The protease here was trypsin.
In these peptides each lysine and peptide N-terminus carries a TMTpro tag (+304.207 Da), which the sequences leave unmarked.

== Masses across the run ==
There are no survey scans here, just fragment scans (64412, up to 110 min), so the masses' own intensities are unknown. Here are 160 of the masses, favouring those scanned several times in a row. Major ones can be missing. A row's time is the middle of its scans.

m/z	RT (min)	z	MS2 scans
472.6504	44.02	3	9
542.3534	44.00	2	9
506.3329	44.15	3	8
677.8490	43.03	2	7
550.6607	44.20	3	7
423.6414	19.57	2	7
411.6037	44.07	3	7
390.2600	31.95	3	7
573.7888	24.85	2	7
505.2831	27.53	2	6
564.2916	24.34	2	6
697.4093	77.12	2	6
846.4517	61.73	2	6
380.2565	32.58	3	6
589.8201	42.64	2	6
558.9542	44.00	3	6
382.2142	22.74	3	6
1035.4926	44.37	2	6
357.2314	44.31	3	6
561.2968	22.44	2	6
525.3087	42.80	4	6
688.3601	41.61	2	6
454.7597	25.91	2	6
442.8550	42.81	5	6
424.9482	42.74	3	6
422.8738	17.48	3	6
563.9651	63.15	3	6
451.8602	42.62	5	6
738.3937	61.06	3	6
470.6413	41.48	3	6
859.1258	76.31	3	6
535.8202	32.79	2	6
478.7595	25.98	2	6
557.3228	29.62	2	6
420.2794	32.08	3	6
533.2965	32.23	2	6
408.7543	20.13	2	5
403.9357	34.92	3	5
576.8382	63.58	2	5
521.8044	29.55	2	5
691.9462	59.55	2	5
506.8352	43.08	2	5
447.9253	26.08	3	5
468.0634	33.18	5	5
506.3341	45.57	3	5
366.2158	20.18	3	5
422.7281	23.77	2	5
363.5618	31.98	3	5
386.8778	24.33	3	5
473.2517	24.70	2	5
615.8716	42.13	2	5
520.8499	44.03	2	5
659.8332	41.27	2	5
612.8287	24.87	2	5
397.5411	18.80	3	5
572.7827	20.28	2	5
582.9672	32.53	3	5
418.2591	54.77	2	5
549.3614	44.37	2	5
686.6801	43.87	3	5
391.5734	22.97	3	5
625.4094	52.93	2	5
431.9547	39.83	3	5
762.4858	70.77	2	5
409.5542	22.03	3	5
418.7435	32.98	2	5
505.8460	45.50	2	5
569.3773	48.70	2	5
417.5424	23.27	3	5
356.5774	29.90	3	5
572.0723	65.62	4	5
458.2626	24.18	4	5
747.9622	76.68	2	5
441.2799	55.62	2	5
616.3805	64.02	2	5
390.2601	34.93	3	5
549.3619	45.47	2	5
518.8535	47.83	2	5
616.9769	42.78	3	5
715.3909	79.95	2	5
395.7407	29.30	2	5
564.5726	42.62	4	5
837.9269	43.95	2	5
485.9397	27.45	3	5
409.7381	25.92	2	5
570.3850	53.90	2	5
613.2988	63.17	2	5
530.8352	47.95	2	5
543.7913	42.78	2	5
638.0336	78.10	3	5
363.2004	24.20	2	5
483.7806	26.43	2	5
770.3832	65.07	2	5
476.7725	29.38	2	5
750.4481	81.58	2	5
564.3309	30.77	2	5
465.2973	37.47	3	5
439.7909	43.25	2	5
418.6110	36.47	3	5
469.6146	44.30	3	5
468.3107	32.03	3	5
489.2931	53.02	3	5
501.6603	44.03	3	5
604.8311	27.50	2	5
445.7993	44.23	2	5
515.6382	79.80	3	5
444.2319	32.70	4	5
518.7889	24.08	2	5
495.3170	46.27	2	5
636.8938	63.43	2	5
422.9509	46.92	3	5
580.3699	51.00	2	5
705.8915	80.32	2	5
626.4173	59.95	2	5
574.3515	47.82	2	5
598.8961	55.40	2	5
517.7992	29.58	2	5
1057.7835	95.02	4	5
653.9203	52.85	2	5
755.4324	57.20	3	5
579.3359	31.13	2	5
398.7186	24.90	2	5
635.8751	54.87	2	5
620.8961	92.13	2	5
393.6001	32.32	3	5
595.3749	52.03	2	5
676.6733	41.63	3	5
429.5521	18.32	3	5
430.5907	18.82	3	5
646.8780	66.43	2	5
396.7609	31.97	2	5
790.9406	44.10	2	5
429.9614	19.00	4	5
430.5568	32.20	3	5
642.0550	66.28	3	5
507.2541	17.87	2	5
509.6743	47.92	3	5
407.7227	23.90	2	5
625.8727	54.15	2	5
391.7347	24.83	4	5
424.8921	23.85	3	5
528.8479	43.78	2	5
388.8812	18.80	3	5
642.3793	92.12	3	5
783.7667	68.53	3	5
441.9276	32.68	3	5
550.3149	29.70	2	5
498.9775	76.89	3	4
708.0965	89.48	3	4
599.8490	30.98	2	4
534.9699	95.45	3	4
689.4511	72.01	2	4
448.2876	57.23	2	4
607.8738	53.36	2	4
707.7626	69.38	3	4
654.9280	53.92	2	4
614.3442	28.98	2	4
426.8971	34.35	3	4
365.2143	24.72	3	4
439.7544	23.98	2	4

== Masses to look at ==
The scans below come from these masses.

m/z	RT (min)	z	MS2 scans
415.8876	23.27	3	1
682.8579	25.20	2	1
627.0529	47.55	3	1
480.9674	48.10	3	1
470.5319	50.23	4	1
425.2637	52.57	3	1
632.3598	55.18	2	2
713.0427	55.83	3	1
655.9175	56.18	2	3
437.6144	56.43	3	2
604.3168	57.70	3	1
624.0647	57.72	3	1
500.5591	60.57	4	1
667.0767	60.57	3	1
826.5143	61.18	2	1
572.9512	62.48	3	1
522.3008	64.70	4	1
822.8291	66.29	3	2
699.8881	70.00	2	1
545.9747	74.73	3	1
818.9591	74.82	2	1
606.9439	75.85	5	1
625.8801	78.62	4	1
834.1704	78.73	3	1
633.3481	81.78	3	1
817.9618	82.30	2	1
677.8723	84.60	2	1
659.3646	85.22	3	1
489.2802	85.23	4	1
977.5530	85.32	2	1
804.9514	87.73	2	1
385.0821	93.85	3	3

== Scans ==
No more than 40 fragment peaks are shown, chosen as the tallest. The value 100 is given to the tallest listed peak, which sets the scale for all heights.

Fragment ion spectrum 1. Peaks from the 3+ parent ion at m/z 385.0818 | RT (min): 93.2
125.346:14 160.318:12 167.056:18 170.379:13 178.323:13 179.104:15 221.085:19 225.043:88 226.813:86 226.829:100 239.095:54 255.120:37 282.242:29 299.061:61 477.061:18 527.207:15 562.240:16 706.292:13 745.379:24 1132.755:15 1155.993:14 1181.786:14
Ranking: no reliable match

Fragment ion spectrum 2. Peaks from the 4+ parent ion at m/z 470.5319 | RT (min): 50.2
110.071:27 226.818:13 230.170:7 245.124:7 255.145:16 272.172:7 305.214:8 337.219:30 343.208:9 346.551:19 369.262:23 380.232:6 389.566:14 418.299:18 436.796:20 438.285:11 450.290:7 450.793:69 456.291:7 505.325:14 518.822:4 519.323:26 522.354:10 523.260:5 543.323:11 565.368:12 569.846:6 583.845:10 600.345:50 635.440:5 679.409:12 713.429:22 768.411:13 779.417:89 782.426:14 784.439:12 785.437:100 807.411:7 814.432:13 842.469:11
Ranking:
* KYHELGSLAPR | 0.99
Annotated peaks:
m/z 272.17: y2 +PR
m/z 343.21: y3 +A
m/z 456.29: y4 +L
m/z 543.32: y5 +S
m/z 600.35: y6 +G
m/z 713.43: y7 +L
m/z 842.47: y8 +E
m/z 369.26: b1 2+ +K
m/z 450.79: b2 2+ +Y
m/z 519.32: b3 2+ +H
m/z 346.55: b3 3+
m/z 583.85: b4 2+ +E
m/z 389.57: b4 3+
m/z 255.15: y2-NH3
m/z 438.29: y4-H2O
m/z 110.07: immonium H
m/z 305.21: tag ion

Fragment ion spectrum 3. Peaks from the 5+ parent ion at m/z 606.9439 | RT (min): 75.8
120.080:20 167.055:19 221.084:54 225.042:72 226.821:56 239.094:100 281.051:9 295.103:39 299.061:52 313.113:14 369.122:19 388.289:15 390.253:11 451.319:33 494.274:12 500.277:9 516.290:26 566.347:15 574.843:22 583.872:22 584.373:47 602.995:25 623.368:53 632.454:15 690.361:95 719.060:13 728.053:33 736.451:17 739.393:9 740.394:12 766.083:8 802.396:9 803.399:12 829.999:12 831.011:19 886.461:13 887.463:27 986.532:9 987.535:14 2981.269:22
Ranking:
* AYHVHSDKPYFDLIIGDK | 0.99
Annotated peaks:
m/z 451.32: y1 +K
m/z 566.35: y2 +D
m/z 623.37: y3 +G
m/z 736.45: y4 +I
m/z 516.29: b8 3+
m/z 603.00: b10 3+ +PY
m/z 690.36: b12 3+ +FD
m/z 728.05: b13 3+ +L
m/z 120.08: immonium F

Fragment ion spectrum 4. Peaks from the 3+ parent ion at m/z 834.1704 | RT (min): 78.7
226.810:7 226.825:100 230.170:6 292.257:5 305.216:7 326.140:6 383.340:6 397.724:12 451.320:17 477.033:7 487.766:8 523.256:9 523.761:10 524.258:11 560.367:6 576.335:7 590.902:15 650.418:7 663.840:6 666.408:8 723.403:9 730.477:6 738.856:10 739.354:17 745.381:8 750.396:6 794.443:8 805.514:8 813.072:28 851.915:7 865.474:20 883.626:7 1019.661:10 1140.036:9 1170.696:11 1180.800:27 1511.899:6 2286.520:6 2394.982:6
Ranking:
* AEAFAAVENIPSIKK | 0.99
Annotated peaks:
m/z 451.32: y1 +K
m/z 883.63: y2 +K
m/z 1180.80: y5 +PSI
m/z 590.90: y5 2+
m/z 576.34: b3 +AEA
m/z 723.40: b4 +F
m/z 794.44: b5 +A
m/z 865.47: b6 +A
m/z 730.48: internal PSIK
m/z 305.22: tag ion

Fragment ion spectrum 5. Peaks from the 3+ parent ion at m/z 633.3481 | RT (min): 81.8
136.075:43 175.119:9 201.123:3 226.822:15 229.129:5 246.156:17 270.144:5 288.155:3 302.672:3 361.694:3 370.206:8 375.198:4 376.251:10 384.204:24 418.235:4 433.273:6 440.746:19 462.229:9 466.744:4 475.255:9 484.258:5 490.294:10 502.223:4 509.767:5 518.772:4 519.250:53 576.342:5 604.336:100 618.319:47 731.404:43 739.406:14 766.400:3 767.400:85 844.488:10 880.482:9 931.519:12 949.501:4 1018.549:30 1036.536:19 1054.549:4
Ranking:
* AGGNYLSSLLVGSEAR | 0.99
Annotated peaks:
m/z 175.12: y1 +R
m/z 246.16: y2 +A
m/z 375.20: y3 +E
m/z 462.23: y4 +S
m/z 519.25: y5 +G
m/z 618.32: y6 +V
m/z 731.40: y7 +L
m/z 844.49: y8 +L
m/z 931.52: y9 +S
m/z 1018.55: y10 +S
m/z 376.25: b1 +A
m/z 433.27: b2 +G
m/z 490.29: b3 +G
m/z 604.34: b4 +N
m/z 767.40: b5 +Y
m/z 880.48: b6 +L
m/z 1054.55: b8 +SS
m/z 229.13: y2-NH3
m/z 502.22: y5-NH3
m/z 949.50: b7-H2O
m/z 1036.54: b8-H2O
m/z 576.34: a4
m/z 739.41: a5
m/z 201.12: internal LS
m/z 270.14: internal LSS-H2O
m/z 288.16: internal LSS
m/z 136.08: immonium Y

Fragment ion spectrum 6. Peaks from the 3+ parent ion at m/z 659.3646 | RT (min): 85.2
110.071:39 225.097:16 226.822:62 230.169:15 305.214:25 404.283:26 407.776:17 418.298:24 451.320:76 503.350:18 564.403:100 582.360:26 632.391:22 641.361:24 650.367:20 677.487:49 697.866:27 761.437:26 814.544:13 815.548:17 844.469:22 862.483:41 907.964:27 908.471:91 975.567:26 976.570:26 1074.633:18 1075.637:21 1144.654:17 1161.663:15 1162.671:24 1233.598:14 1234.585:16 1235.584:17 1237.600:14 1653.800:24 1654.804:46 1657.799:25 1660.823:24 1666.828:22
Ranking: not identified

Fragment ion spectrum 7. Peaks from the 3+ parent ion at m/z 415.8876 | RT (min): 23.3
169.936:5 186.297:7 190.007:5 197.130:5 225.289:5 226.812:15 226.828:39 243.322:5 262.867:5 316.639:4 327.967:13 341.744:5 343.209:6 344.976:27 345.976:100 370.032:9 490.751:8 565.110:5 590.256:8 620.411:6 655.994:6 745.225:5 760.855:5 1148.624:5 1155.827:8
Ranking: no peptide assigned

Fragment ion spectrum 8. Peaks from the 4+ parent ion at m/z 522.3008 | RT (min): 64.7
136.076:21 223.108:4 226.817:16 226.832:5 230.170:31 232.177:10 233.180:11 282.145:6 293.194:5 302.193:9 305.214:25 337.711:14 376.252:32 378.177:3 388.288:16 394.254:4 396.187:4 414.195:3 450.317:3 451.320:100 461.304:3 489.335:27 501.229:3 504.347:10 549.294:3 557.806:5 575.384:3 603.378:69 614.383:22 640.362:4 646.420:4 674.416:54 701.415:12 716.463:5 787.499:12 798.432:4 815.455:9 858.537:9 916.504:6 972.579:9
Ranking:
* AINALANPTTNSYK | 0.99
Annotated peaks:
m/z 451.32: y1 +K
m/z 614.38: y2 +Y
m/z 701.42: y3 +S
m/z 815.46: y4 +N
m/z 916.50: y5 +T
m/z 557.81: y7 2+ +PT
m/z 376.25: b1 +A
m/z 489.34: b2 +I
m/z 603.38: b3 +N
m/z 674.42: b4 +A
m/z 787.50: b5 +L
m/z 858.54: b6 +A
m/z 972.58: b7 +N
m/z 798.43: y4-NH3
m/z 549.29: y7-NH3 2+
m/z 575.38: a3
m/z 646.42: a4
m/z 414.20: internal NPTT
m/z 501.23: internal PTTNS
m/z 136.08: immonium Y
m/z 305.21: tag ion

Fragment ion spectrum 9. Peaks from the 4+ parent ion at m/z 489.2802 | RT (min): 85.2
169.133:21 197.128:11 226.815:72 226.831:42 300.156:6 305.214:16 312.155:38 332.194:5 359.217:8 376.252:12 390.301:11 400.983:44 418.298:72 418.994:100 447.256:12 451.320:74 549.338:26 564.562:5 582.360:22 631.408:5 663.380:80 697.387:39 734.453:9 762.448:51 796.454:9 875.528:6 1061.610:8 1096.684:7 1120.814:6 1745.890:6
Ranking:
* IMNVLGEPVDMK | 0.99
Annotated peaks:
m/z 451.32: y1 +K
m/z 582.36: y2 +M
m/z 697.39: y3 +D
m/z 796.45: y4 +V
m/z 447.26: y5 2+ +P
m/z 418.30: b1 +I
m/z 549.34: b2 +M
m/z 663.38: b3 +N
m/z 762.45: b4 +V
m/z 875.53: b5 +L
m/z 390.30: a1
m/z 734.45: a4
m/z 169.13: internal PV-CO
m/z 197.13: internal PV
m/z 300.16: internal LGE
m/z 312.16: internal PVD
m/z 305.21: tag ion

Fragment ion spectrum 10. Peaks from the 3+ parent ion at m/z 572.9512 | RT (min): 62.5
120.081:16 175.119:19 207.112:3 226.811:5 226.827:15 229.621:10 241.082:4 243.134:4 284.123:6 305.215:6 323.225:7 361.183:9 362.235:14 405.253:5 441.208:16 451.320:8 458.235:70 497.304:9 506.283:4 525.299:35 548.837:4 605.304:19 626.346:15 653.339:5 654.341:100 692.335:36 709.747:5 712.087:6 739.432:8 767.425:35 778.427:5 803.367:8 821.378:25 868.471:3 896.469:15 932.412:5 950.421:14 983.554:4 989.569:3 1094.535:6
Ranking:
* GYELEESFPADR | 0.99
Annotated peaks:
m/z 175.12: y1 +R
m/z 361.18: y3 +AD
m/z 458.24: y4 +P
m/z 229.62: y4 2+
m/z 605.30: y5 +F
m/z 692.34: y6 +S
m/z 821.38: y7 +E
m/z 950.42: y8 +E
m/z 362.24: b1 +G
m/z 525.30: b2 +Y
m/z 654.34: b3 +E
m/z 767.43: b4 +L
m/z 896.47: b5 +E
m/z 441.21: y4-NH3
m/z 803.37: y7-H2O
m/z 932.41: y8-H2O
m/z 1094.54: b7-H2O
m/z 497.30: a2
m/z 626.35: a3
m/z 739.43: a4
m/z 868.47: a5
m/z 243.13: internal EL
m/z 284.12: internal PAD
m/z 120.08: immonium F
m/z 305.22: tag ion

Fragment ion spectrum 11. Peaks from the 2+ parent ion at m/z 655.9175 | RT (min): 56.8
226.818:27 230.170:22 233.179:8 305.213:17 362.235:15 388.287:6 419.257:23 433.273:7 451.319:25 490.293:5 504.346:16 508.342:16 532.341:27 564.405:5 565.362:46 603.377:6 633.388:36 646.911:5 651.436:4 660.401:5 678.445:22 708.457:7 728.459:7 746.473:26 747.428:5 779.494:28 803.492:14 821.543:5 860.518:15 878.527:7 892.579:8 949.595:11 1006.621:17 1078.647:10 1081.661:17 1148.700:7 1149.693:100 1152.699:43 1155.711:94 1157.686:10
Ranking:
* GGITLGGK | 0.99
Annotated peaks:
m/z 451.32: y1 +K
m/z 508.34: y2 +G
m/z 565.36: y3 +G
m/z 678.45: y4 +L
m/z 779.49: y5 +T
m/z 892.58: y6 +I
m/z 949.60: y7 +G
m/z 362.24: b1 +G
m/z 419.26: b2 +G
m/z 532.34: b3 +I
m/z 633.39: b4 +T
m/z 746.47: b5 +L
m/z 803.49: b6 +G
m/z 860.52: b7 +G
m/z 728.46: b5-H2O
m/z 504.35: a3
m/z 646.91: prec-H2O 2+
m/z 305.21: tag ion

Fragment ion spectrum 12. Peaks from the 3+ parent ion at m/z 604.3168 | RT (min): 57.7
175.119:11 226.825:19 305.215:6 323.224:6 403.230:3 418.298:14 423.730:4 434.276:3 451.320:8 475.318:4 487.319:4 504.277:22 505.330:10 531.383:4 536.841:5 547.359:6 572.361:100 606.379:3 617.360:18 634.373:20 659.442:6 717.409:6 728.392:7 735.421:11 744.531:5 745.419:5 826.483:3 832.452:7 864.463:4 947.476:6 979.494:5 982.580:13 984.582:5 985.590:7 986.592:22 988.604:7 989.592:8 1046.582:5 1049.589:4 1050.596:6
Ranking:
* LSETEDSQITLDR | 0.99
Annotated peaks:
m/z 175.12: y1 +R
m/z 403.23: y3 +LD
m/z 504.28: y4 +T
m/z 617.36: y5 +I
m/z 745.42: y6 +Q
m/z 832.45: y7 +S
m/z 947.48: y8 +D
m/z 418.30: b1 +L
m/z 505.33: b2 +S
m/z 634.37: b3 +E
m/z 735.42: b4 +T
m/z 864.46: b5 +E
m/z 979.49: b6 +D
m/z 728.39: y6-NH3
m/z 487.32: b2-H2O
m/z 717.41: b4-H2O
m/z 606.38: a3
m/z 305.22: tag ion

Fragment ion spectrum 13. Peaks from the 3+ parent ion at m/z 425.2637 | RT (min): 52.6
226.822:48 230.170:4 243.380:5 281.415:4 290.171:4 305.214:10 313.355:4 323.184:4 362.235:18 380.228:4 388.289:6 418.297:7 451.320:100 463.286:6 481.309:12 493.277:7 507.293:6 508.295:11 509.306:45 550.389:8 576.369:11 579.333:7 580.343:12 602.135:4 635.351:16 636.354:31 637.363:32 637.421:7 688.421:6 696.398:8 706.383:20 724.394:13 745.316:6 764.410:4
Ranking:
* GFAGSVK | 0.99
Annotated peaks:
m/z 451.32: y1 +K
m/z 550.39: y2 +V
m/z 637.42: y3 +S
m/z 362.24: b1 +G
m/z 509.31: b2 +F
m/z 580.34: b3 +A
m/z 637.36: b4 +G
m/z 724.39: b5 +S
m/z 706.38: b5-H2O
m/z 481.31: a2
m/z 696.40: a5
m/z 305.21: tag ion

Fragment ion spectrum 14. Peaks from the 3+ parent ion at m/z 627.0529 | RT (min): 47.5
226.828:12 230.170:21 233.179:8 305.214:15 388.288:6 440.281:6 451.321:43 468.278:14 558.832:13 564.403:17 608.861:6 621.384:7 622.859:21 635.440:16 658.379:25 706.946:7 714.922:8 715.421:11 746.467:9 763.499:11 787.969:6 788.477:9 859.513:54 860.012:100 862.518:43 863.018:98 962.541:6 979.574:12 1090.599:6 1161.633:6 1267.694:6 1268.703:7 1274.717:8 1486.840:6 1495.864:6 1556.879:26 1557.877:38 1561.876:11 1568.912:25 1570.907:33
Ranking:
* YKSEQAIK | 0.99
Annotated peaks:
m/z 451.32: y1 +K
m/z 564.40: y2 +I
m/z 635.44: y3 +A
m/z 763.50: y4 +Q
m/z 979.57: y6 +SE
m/z 468.28: b1 +Y
m/z 558.83: b4 2+ +KSE
m/z 622.86: b5 2+ +Q
m/z 658.38: b6 2+ +A
m/z 714.92: b7 2+ +I
m/z 746.47: y4-NH3
m/z 962.54: y6-NH3
m/z 440.28: a1
m/z 621.38: prec-NH3 3+
m/z 305.21: tag ion
m/z 715.42: b7 2+ isotope

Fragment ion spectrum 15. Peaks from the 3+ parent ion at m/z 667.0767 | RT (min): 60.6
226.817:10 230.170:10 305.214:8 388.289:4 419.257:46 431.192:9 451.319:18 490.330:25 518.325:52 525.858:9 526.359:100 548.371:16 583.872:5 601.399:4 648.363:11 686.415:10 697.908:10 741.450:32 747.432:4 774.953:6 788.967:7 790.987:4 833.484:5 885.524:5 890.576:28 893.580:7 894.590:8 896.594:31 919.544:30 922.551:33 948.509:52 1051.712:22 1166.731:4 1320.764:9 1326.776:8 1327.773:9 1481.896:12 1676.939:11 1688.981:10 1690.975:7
Ranking:
* NVPAFDPAKK | 0.99
Annotated peaks:
m/z 451.32: y1 +K
m/z 1051.71: y4 +PAK
m/z 526.36: y4 2+
m/z 1166.73: y5 +D
m/z 583.87: y5 2+
m/z 1481.90: y8 +PAF
m/z 741.45: y8 2+
m/z 790.99: y9 2+ +V
m/z 419.26: b1 +N
m/z 518.33: b2 +V
m/z 686.42: b4 +PA
m/z 833.48: b5 +F
m/z 948.51: b6 +D
m/z 774.95: b9 2+ +PAK
m/z 490.33: a2
m/z 431.19: internal PAFD
m/z 601.40: internal PAK
m/z 305.21: tag ion

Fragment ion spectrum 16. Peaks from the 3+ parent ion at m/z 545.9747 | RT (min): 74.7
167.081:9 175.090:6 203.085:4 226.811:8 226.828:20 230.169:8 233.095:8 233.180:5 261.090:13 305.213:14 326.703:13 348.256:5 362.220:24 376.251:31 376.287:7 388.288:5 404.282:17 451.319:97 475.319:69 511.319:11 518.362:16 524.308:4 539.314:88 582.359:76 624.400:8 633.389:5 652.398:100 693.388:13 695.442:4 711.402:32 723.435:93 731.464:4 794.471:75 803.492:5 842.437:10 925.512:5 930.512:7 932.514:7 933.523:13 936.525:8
Ranking:
* AYIAAMEMK | 0.99
Annotated peaks:
m/z 451.32: y1 +K
m/z 582.36: y2 +M
m/z 711.40: y3 +E
m/z 842.44: y4 +M
m/z 376.25: b1 +A
m/z 539.31: b2 +Y
m/z 652.40: b3 +I
m/z 723.44: b4 +A
m/z 794.47: b5 +A
m/z 925.51: b6 +M
m/z 693.39: y3-H2O
m/z 348.26: a1
m/z 511.32: a2
m/z 624.40: a3
m/z 695.44: a4
m/z 175.09: internal AM-CO
m/z 203.09: internal AM
m/z 233.10: internal ME-CO
m/z 261.09: internal ME
m/z 305.21: tag ion

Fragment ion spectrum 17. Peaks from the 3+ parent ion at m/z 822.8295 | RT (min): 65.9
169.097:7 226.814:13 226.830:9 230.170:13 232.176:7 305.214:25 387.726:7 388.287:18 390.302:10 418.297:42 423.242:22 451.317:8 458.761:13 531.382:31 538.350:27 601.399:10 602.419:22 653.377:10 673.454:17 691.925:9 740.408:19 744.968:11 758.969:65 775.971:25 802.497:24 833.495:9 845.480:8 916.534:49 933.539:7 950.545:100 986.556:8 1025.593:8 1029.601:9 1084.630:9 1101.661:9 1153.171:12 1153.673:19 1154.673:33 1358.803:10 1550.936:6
Ranking:
* LIAAENPAKPLSDSK | 0.99
Annotated peaks:
m/z 451.32: y1 +K
m/z 538.35: y2 +S
m/z 653.38: y3 +D
m/z 740.41: y4 +S
m/z 950.55: y6 +PL
m/z 691.93: y7 2+ +K
m/z 1550.94: y9 +PA
m/z 775.97: y9 2+
m/z 418.30: b1 +L
m/z 531.38: b2 +I
m/z 602.42: b3 +A
m/z 673.45: b4 +A
m/z 802.50: b5 +E
m/z 916.53: b6 +N
m/z 1084.63: b8 +PA
m/z 758.97: b9 2+ +K
m/z 390.30: a1
m/z 169.10: internal PA
m/z 601.40: internal PAK
m/z 305.21: tag ion

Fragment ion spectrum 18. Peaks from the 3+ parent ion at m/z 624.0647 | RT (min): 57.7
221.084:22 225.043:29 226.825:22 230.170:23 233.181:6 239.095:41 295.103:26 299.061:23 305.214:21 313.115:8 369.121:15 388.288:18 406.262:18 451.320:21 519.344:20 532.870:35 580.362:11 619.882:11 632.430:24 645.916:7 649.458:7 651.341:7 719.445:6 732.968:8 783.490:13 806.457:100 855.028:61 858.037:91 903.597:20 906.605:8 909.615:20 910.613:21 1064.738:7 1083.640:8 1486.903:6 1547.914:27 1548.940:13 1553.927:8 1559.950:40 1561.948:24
Ranking:
* TLLKPEEK | 0.99
Annotated peaks:
m/z 451.32: y1 +K
m/z 580.36: y2 +E
m/z 806.46: y4 +PE
m/z 619.88: y5 2+ +K
m/z 732.97: y7 2+ +LL
m/z 406.26: b1 +T
m/z 519.34: b2 +L
m/z 632.43: b3 +L
m/z 1064.74: b4 +K
m/z 532.87: b4 2+
m/z 645.92: b6 2+ +PE
m/z 305.21: tag ion

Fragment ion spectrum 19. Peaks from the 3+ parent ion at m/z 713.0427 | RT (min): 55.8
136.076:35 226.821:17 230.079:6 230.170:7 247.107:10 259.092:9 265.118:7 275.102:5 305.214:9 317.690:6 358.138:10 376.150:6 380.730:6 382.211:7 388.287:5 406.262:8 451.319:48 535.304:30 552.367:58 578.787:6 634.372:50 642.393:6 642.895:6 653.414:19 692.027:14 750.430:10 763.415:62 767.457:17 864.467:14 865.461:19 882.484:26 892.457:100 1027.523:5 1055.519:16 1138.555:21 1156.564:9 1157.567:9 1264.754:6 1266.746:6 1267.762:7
Ranking:
* TEVEEYTVDNTTK | 0.99
Annotated peaks:
m/z 451.32: y1 +K
m/z 552.37: y2 +T
m/z 653.41: y3 +T
m/z 767.46: y4 +N
m/z 882.48: y5 +D
m/z 406.26: b1 +T
m/z 535.30: b2 +E
m/z 634.37: b3 +V
m/z 763.42: b4 +E
m/z 892.46: b5 +E
m/z 1055.52: b6 +Y
m/z 1156.56: b7 +T
m/z 750.43: y4-NH3
m/z 864.47: y5-H2O
m/z 865.46: y5-NH3
m/z 1138.56: b7-H2O
m/z 1027.52: a6
m/z 230.08: internal DN
m/z 247.11: internal YT-H2O
m/z 259.09: internal EE
m/z 265.12: internal YT
m/z 136.08: immonium Y
m/z 305.21: tag ion
m/z 1157.57: b7 isotope

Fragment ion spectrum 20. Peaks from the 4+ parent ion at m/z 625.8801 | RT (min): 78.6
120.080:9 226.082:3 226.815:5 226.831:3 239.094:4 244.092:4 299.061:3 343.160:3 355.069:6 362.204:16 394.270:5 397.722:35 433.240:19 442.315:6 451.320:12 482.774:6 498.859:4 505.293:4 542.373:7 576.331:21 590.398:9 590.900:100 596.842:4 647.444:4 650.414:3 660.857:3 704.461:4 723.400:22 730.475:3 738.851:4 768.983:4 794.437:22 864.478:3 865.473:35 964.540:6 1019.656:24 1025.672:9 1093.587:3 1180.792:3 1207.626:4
The same neutral mass as scan 4, in a different charge state and at about the same time. Shared peaks include scan 4's b3, b4, b5, b6, y1, y5 and y5 2+.
Ranking:
* AEAFAAVENIPSIKK | 0.99
Annotated peaks:
m/z 451.32: y1 +K
m/z 442.32: y2 2+ +K
m/z 498.86: y3 2+ +I
m/z 542.37: y4 2+ +S
m/z 1180.79: y5 +P
m/z 590.90: y5 2+
m/z 394.27: y5 3+
m/z 647.44: y6 2+ +I
m/z 704.46: y7 2+ +N
m/z 768.98: y8 2+ +E
m/z 505.29: b2 +AE
m/z 576.33: b3 +A
m/z 723.40: b4 +F
m/z 794.44: b5 +A
m/z 865.47: b6 +A
m/z 964.54: b7 +V
m/z 1093.59: b8 +E
m/z 1207.63: b9 +N
m/z 226.08: internal EN-H2O
m/z 244.09: internal EN
m/z 343.16: internal VEN
m/z 730.48: internal PSIK
m/z 120.08: immonium F

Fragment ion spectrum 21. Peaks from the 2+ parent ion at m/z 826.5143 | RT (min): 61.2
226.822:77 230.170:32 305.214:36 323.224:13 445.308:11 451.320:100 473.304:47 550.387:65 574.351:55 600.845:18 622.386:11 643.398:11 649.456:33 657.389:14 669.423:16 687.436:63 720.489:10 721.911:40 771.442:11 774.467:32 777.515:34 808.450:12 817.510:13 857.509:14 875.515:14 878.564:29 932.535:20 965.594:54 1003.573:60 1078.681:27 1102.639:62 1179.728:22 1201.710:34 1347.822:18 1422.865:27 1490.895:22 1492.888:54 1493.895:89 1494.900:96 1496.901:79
Ranking:
* PATLSTGAVVK | 0.99
Annotated peaks:
m/z 451.32: y1 +K
m/z 550.39: y2 +V
m/z 649.46: y3 +V
m/z 720.49: y4 +A
m/z 777.52: y5 +G
m/z 878.56: y6 +T
m/z 965.59: y7 +S
m/z 1078.68: y8 +L
m/z 1179.73: y9 +T
m/z 473.30: b2 +PA
m/z 574.35: b3 +T
m/z 687.44: b4 +L
m/z 774.47: b5 +S
m/z 875.52: b6 +T
m/z 932.54: b7 +G
m/z 1003.57: b8 +A
m/z 1102.64: b9 +V
m/z 1201.71: b10 +V
m/z 669.42: b4-H2O
m/z 857.51: b6-H2O
m/z 445.31: a2
m/z 817.51: prec-H2O 2+
m/z 305.21: tag ion

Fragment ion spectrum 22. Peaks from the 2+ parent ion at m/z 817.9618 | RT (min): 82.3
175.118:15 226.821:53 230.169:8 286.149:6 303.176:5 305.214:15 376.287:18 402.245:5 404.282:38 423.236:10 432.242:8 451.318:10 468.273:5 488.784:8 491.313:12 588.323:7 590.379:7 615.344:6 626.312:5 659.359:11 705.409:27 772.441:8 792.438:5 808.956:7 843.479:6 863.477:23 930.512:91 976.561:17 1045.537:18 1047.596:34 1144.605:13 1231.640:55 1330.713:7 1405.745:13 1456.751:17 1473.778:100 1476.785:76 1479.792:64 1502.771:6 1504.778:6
Ranking:
* VSVDSALAWVQR | 0.99
Annotated peaks:
m/z 175.12: y1 +R
m/z 303.18: y2 +Q
m/z 402.25: y3 +V
m/z 588.32: y4 +W
m/z 659.36: y5 +A
m/z 772.44: y6 +L
m/z 843.48: y7 +A
m/z 930.51: y8 +S
m/z 1045.54: y9 +D
m/z 1144.61: y10 +V
m/z 1231.64: y11 +S
m/z 404.28: b1 +V
m/z 491.31: b2 +S
m/z 590.38: b3 +V
m/z 705.41: b4 +D
m/z 792.44: b5 +S
m/z 863.48: b6 +A
m/z 976.56: b7 +L
m/z 1047.60: b8 +A
m/z 286.15: y2-NH3
m/z 376.29: a1
m/z 808.96: prec-H2O 2+
m/z 305.21: tag ion

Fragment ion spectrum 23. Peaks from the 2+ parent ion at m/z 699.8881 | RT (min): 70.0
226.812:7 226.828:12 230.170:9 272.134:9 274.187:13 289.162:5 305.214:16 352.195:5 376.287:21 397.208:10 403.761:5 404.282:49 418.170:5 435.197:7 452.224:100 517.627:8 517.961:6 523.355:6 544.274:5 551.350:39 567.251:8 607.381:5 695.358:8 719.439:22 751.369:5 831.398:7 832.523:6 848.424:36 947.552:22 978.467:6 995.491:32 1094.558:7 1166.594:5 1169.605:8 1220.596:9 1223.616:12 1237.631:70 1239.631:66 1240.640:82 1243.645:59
Ranking:
* VFPAIDYNR | 0.99
Annotated peaks:
m/z 289.16: y2 +NR
m/z 452.22: y3 +Y
m/z 567.25: y4 +D
m/z 751.37: y6 +AI
m/z 848.42: y7 +P
m/z 995.49: y8 +F
m/z 404.28: b1 +V
m/z 551.35: b2 +F
m/z 719.44: b4 +PA
m/z 832.52: b5 +I
m/z 947.55: b6 +D
m/z 272.13: y2-NH3
m/z 435.20: y3-NH3
m/z 831.40: y7-NH3
m/z 978.47: y8-NH3
m/z 376.29: a1
m/z 523.36: a2
m/z 397.21: internal PAID
m/z 305.21: tag ion

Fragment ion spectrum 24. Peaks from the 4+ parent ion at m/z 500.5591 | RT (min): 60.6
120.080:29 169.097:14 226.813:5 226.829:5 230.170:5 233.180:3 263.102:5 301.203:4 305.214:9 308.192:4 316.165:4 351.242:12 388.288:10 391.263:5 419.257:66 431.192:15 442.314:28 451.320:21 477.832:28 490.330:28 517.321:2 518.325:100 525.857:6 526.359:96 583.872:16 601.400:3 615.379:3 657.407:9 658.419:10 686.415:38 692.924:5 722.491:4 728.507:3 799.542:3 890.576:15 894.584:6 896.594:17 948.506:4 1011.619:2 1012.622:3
Same neutral mass as scan 15, at another charge and at about the same time. The peaks in common include that scan's b1, b2, b4, b6, y1, y4 2+ and y5 2+.
Ranking:
* NVPAFDPAKK | 0.99
Annotated peaks:
m/z 451.32: y1 +K
m/z 442.31: y2 2+ +K
m/z 477.83: y3 2+ +A
m/z 526.36: y4 2+ +P
m/z 351.24: y4 3+
m/z 583.87: y5 2+ +D
m/z 657.41: y6 2+ +F
m/z 692.92: y7 2+ +A
m/z 419.26: b1 +N
m/z 518.33: b2 +V
m/z 615.38: b3 +P
m/z 686.42: b4 +A
m/z 948.51: b6 +FD
m/z 391.26: a1
m/z 490.33: a2
m/z 658.42: a4
m/z 169.10: internal PA
m/z 263.10: internal FD
m/z 316.17: internal PAF
m/z 431.19: internal PAFD
m/z 601.40: internal PAK
m/z 120.08: immonium F
m/z 305.21: tag ion

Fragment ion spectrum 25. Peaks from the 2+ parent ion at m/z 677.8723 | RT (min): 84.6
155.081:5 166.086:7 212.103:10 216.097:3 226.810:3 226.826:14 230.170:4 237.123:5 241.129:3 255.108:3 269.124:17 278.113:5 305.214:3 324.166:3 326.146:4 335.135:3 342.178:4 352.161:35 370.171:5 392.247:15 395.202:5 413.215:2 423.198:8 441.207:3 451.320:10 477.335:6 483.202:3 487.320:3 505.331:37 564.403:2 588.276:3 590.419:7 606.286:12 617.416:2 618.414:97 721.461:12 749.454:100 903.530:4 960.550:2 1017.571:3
Ranking:
* SILMPGGGTAF | 0.99
Annotated peaks:
m/z 166.09: y1 +F
m/z 237.12: y2 +A
m/z 606.29: y7
m/z 392.25: b1 +S
m/z 505.33: b2 +I
m/z 618.41: b3 +L
m/z 749.45: b4 +M
m/z 903.53: b6 +PG
m/z 960.55: b7 +G
m/z 1017.57: b8 +G
m/z 588.28: y7-H2O
m/z 487.32: b2-H2O
m/z 477.34: a2
m/z 590.42: a3
m/z 721.46: a4
m/z 155.08: internal PG
m/z 212.10: internal PGG
m/z 216.10: internal GGT
m/z 269.12: internal PGGG
m/z 370.17: internal PGGGT
m/z 441.21: internal PGGGTA
m/z 305.21: tag ion

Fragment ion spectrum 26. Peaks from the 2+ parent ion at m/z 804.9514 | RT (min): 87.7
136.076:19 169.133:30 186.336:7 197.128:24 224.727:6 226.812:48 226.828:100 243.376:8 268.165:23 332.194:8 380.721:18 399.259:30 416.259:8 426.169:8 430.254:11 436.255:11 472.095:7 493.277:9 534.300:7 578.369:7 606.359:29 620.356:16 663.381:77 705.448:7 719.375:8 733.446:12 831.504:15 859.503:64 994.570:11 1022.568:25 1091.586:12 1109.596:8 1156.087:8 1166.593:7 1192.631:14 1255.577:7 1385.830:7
Ranking:
* MGLGPVYSTPVAL | 0.99
Annotated peaks:
m/z 399.26: y4
m/z 436.26: b1 +M
m/z 493.28: b2 +G
m/z 606.36: b3 +L
m/z 663.38: b4 +G
m/z 859.50: b6 +PV
m/z 1022.57: b7 +Y
m/z 1109.60: b8 +S
m/z 1091.59: b8-H2O
m/z 1192.63: b9-H2O
m/z 578.37: a3
m/z 831.50: a6
m/z 994.57: a7
m/z 169.13: internal PV-CO
m/z 197.13: internal PV
m/z 268.17: internal LGP
m/z 136.08: immonium Y

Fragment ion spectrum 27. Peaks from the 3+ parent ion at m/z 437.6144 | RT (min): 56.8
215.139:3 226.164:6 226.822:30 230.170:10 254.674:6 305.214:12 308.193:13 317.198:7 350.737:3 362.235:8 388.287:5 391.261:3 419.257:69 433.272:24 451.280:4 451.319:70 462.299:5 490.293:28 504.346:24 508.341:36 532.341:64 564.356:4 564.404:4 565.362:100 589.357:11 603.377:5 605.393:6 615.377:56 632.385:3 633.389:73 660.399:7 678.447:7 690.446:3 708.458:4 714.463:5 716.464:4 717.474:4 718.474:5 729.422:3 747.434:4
The same neutral mass as scan 11, in a different charge state and at about the same time. Shared peaks include scan 11's b1, b2, b3, b4, y1, y2, y3 and y4.
Ranking:
* GGITLGGK | 0.99
Annotated peaks:
m/z 451.32: y1 +K
m/z 226.16: y1 2+
m/z 508.34: y2 +G
m/z 254.67: y2 2+
m/z 565.36: y3 +G
m/z 678.45: y4 +L
m/z 362.24: b1 +G
m/z 419.26: b2 +G
m/z 532.34: b3 +I
m/z 633.39: b4 +T
m/z 615.38: b4-H2O
m/z 391.26: a2
m/z 504.35: a3
m/z 605.39: a4
m/z 215.14: internal IT
m/z 305.21: tag ion

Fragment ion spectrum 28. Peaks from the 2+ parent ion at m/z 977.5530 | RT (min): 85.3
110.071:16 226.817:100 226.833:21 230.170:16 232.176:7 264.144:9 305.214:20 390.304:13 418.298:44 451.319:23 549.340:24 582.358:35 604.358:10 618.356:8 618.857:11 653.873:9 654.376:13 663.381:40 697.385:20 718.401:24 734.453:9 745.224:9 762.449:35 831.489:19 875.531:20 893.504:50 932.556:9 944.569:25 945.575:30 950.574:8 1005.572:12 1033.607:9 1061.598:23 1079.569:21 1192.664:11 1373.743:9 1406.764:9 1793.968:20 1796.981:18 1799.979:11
The same neutral mass as scan 9, at another charge and at about the same time. Shared peaks include scan 9's b1, b2, b3, b4, b5, y1, y2 and y3.
Ranking:
* IMNVLGEPVDMK | 0.99
Annotated peaks:
m/z 451.32: y1 +K
m/z 582.36: y2 +M
m/z 697.39: y3 +D
m/z 893.50: y5 +PV
m/z 1079.57: y7 +GE
m/z 1192.66: y8 +L
m/z 418.30: b1 +I
m/z 549.34: b2 +M
m/z 663.38: b3 +N
m/z 762.45: b4 +V
m/z 875.53: b5 +L
m/z 932.56: b6 +G
m/z 1061.60: b7 +E
m/z 390.30: a1
m/z 734.45: a4
m/z 1033.61: a7
m/z 305.21: tag ion
Further peaks fit a co-eluting peptide: GELNILPGHAPLITTLETGVM(ox)K [z=3] - b3 604.36, b4 718.40, b5 831.49, b6 944.57

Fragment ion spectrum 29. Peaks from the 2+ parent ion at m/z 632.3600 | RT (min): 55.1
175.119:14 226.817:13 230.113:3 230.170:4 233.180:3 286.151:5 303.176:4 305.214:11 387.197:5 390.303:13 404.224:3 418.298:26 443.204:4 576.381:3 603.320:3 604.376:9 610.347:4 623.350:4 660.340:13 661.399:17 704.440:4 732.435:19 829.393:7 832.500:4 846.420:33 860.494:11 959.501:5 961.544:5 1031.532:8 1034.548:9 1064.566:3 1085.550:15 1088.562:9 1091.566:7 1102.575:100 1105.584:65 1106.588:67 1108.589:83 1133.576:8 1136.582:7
Ranking:
* LWGAQTQR | 0.99
Annotated peaks:
m/z 175.12: y1 +R
m/z 303.18: y2 +Q
m/z 404.22: y3 +T
m/z 603.32: y5 +AQ
m/z 660.34: y6 +G
m/z 846.42: y7 +W
m/z 418.30: b1 +L
m/z 604.38: b2 +W
m/z 661.40: b3 +G
m/z 732.44: b4 +A
m/z 860.49: b5 +Q
m/z 961.54: b6 +T
m/z 286.15: y2-NH3
m/z 387.20: y3-NH3
m/z 829.39: y7-NH3
m/z 390.30: a1
m/z 576.38: a2
m/z 704.44: a4
m/z 832.50: a5
m/z 623.35: prec-H2O 2+
m/z 443.20: internal WGAQ
m/z 305.21: tag ion

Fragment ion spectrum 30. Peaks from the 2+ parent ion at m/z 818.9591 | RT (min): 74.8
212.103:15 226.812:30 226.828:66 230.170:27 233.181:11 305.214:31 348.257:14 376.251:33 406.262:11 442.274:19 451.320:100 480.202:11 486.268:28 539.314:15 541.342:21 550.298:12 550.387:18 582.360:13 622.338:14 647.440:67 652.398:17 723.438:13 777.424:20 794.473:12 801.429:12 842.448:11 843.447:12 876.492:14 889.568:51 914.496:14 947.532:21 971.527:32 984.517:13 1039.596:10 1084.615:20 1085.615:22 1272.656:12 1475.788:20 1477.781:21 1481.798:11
Ranking:
* AYIAAMEMK picked at isotope +1 | 0.99
Annotated peaks:
m/z 451.32: y1 +K
m/z 582.36: y2 +M
m/z 842.45: y4 +ME
m/z 984.52: y6 +AA
m/z 376.25: b1 +A
m/z 539.31: b2 +Y
m/z 652.40: b3 +I
m/z 723.44: b4 +A
m/z 794.47: b5 +A
m/z 348.26: a1
m/z 305.21: tag ion
m/z 843.45: y4 isotope

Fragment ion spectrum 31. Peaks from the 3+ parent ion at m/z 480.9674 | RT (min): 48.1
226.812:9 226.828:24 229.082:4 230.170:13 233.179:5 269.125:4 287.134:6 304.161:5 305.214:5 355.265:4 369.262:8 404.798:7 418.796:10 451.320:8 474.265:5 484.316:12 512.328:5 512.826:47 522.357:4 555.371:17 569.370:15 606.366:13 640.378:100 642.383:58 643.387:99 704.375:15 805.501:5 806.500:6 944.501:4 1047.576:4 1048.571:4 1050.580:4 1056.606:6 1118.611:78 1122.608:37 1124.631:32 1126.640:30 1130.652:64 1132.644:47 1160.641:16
Ranking:
* KVMGIER | 0.90
Annotated peaks:
m/z 304.16: y2 +ER
m/z 474.27: y4 +GI
m/z 704.38: y6 +VM
m/z 369.26: b1 2+ +K
m/z 418.80: b2 2+ +V
m/z 484.32: b3 2+ +M
m/z 512.83: b4 2+ +G
m/z 569.37: b5 2+ +I
m/z 287.13: y2-NH3
m/z 305.21: tag ion

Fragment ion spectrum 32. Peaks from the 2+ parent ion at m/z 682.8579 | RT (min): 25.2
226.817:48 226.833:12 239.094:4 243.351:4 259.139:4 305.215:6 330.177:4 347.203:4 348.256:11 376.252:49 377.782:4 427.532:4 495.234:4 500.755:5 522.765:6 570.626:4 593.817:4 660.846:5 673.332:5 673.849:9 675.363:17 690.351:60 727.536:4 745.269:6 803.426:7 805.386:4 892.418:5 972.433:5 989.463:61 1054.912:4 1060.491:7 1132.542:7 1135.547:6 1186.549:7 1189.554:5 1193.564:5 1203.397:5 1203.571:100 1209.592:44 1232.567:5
Ranking:
* APSDQNTATR | 0.99
Annotated peaks:
m/z 347.20: y3 +ATR
m/z 690.35: y6 +QNT
m/z 805.39: y7 +D
m/z 892.42: y8 +S
m/z 989.46: y9 +P
m/z 495.23: y9 2+
m/z 376.25: b1 +A
m/z 675.36: b4 +PSD
m/z 803.43: b5 +Q
m/z 259.14: y2-NH3
m/z 330.18: y3-NH3
m/z 673.33: y6-NH3
m/z 972.43: y9-NH3
m/z 348.26: a1
m/z 673.85: prec-H2O 2+
m/z 305.22: tag ion

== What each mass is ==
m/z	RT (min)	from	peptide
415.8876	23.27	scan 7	unlabelled
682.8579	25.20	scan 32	APSDQNTATR
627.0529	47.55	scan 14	YKSEQAIK
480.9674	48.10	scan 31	KVMGIER
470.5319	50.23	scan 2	KYHELGSLAPR
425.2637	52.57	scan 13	GFAGSVK
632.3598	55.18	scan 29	LWGAQTQR
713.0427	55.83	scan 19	TEVEEYTVDNTTK
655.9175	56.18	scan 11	GGITLGGK
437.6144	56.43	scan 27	GGITLGGK
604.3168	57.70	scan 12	LSETEDSQITLDR
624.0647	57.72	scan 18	TLLKPEEK
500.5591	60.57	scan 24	NVPAFDPAKK
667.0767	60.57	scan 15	NVPAFDPAKK
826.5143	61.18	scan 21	PATLSTGAVVK
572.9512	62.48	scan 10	GYELEESFPADR
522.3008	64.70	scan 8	AINALANPTTNSYK
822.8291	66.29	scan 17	LIAAENPAKPLSDSK
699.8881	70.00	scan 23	VFPAIDYNR
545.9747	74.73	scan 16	AYIAAMEMK
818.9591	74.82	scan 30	AYIAAMEMK picked at isotope +1
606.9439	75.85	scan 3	AYHVHSDKPYFDLIIGDK
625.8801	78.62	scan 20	AEAFAAVENIPSIKK
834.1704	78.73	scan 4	AEAFAAVENIPSIKK
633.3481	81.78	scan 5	AGGNYLSSLLVGSEAR
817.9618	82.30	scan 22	VSVDSALAWVQR
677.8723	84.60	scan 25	SILMPGGGTAF
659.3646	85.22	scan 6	unlabelled
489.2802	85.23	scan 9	IMNVLGEPVDMK
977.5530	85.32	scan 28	IMNVLGEPVDMK
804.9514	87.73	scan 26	MGLGPVYSTPVAL
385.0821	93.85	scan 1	unlabelled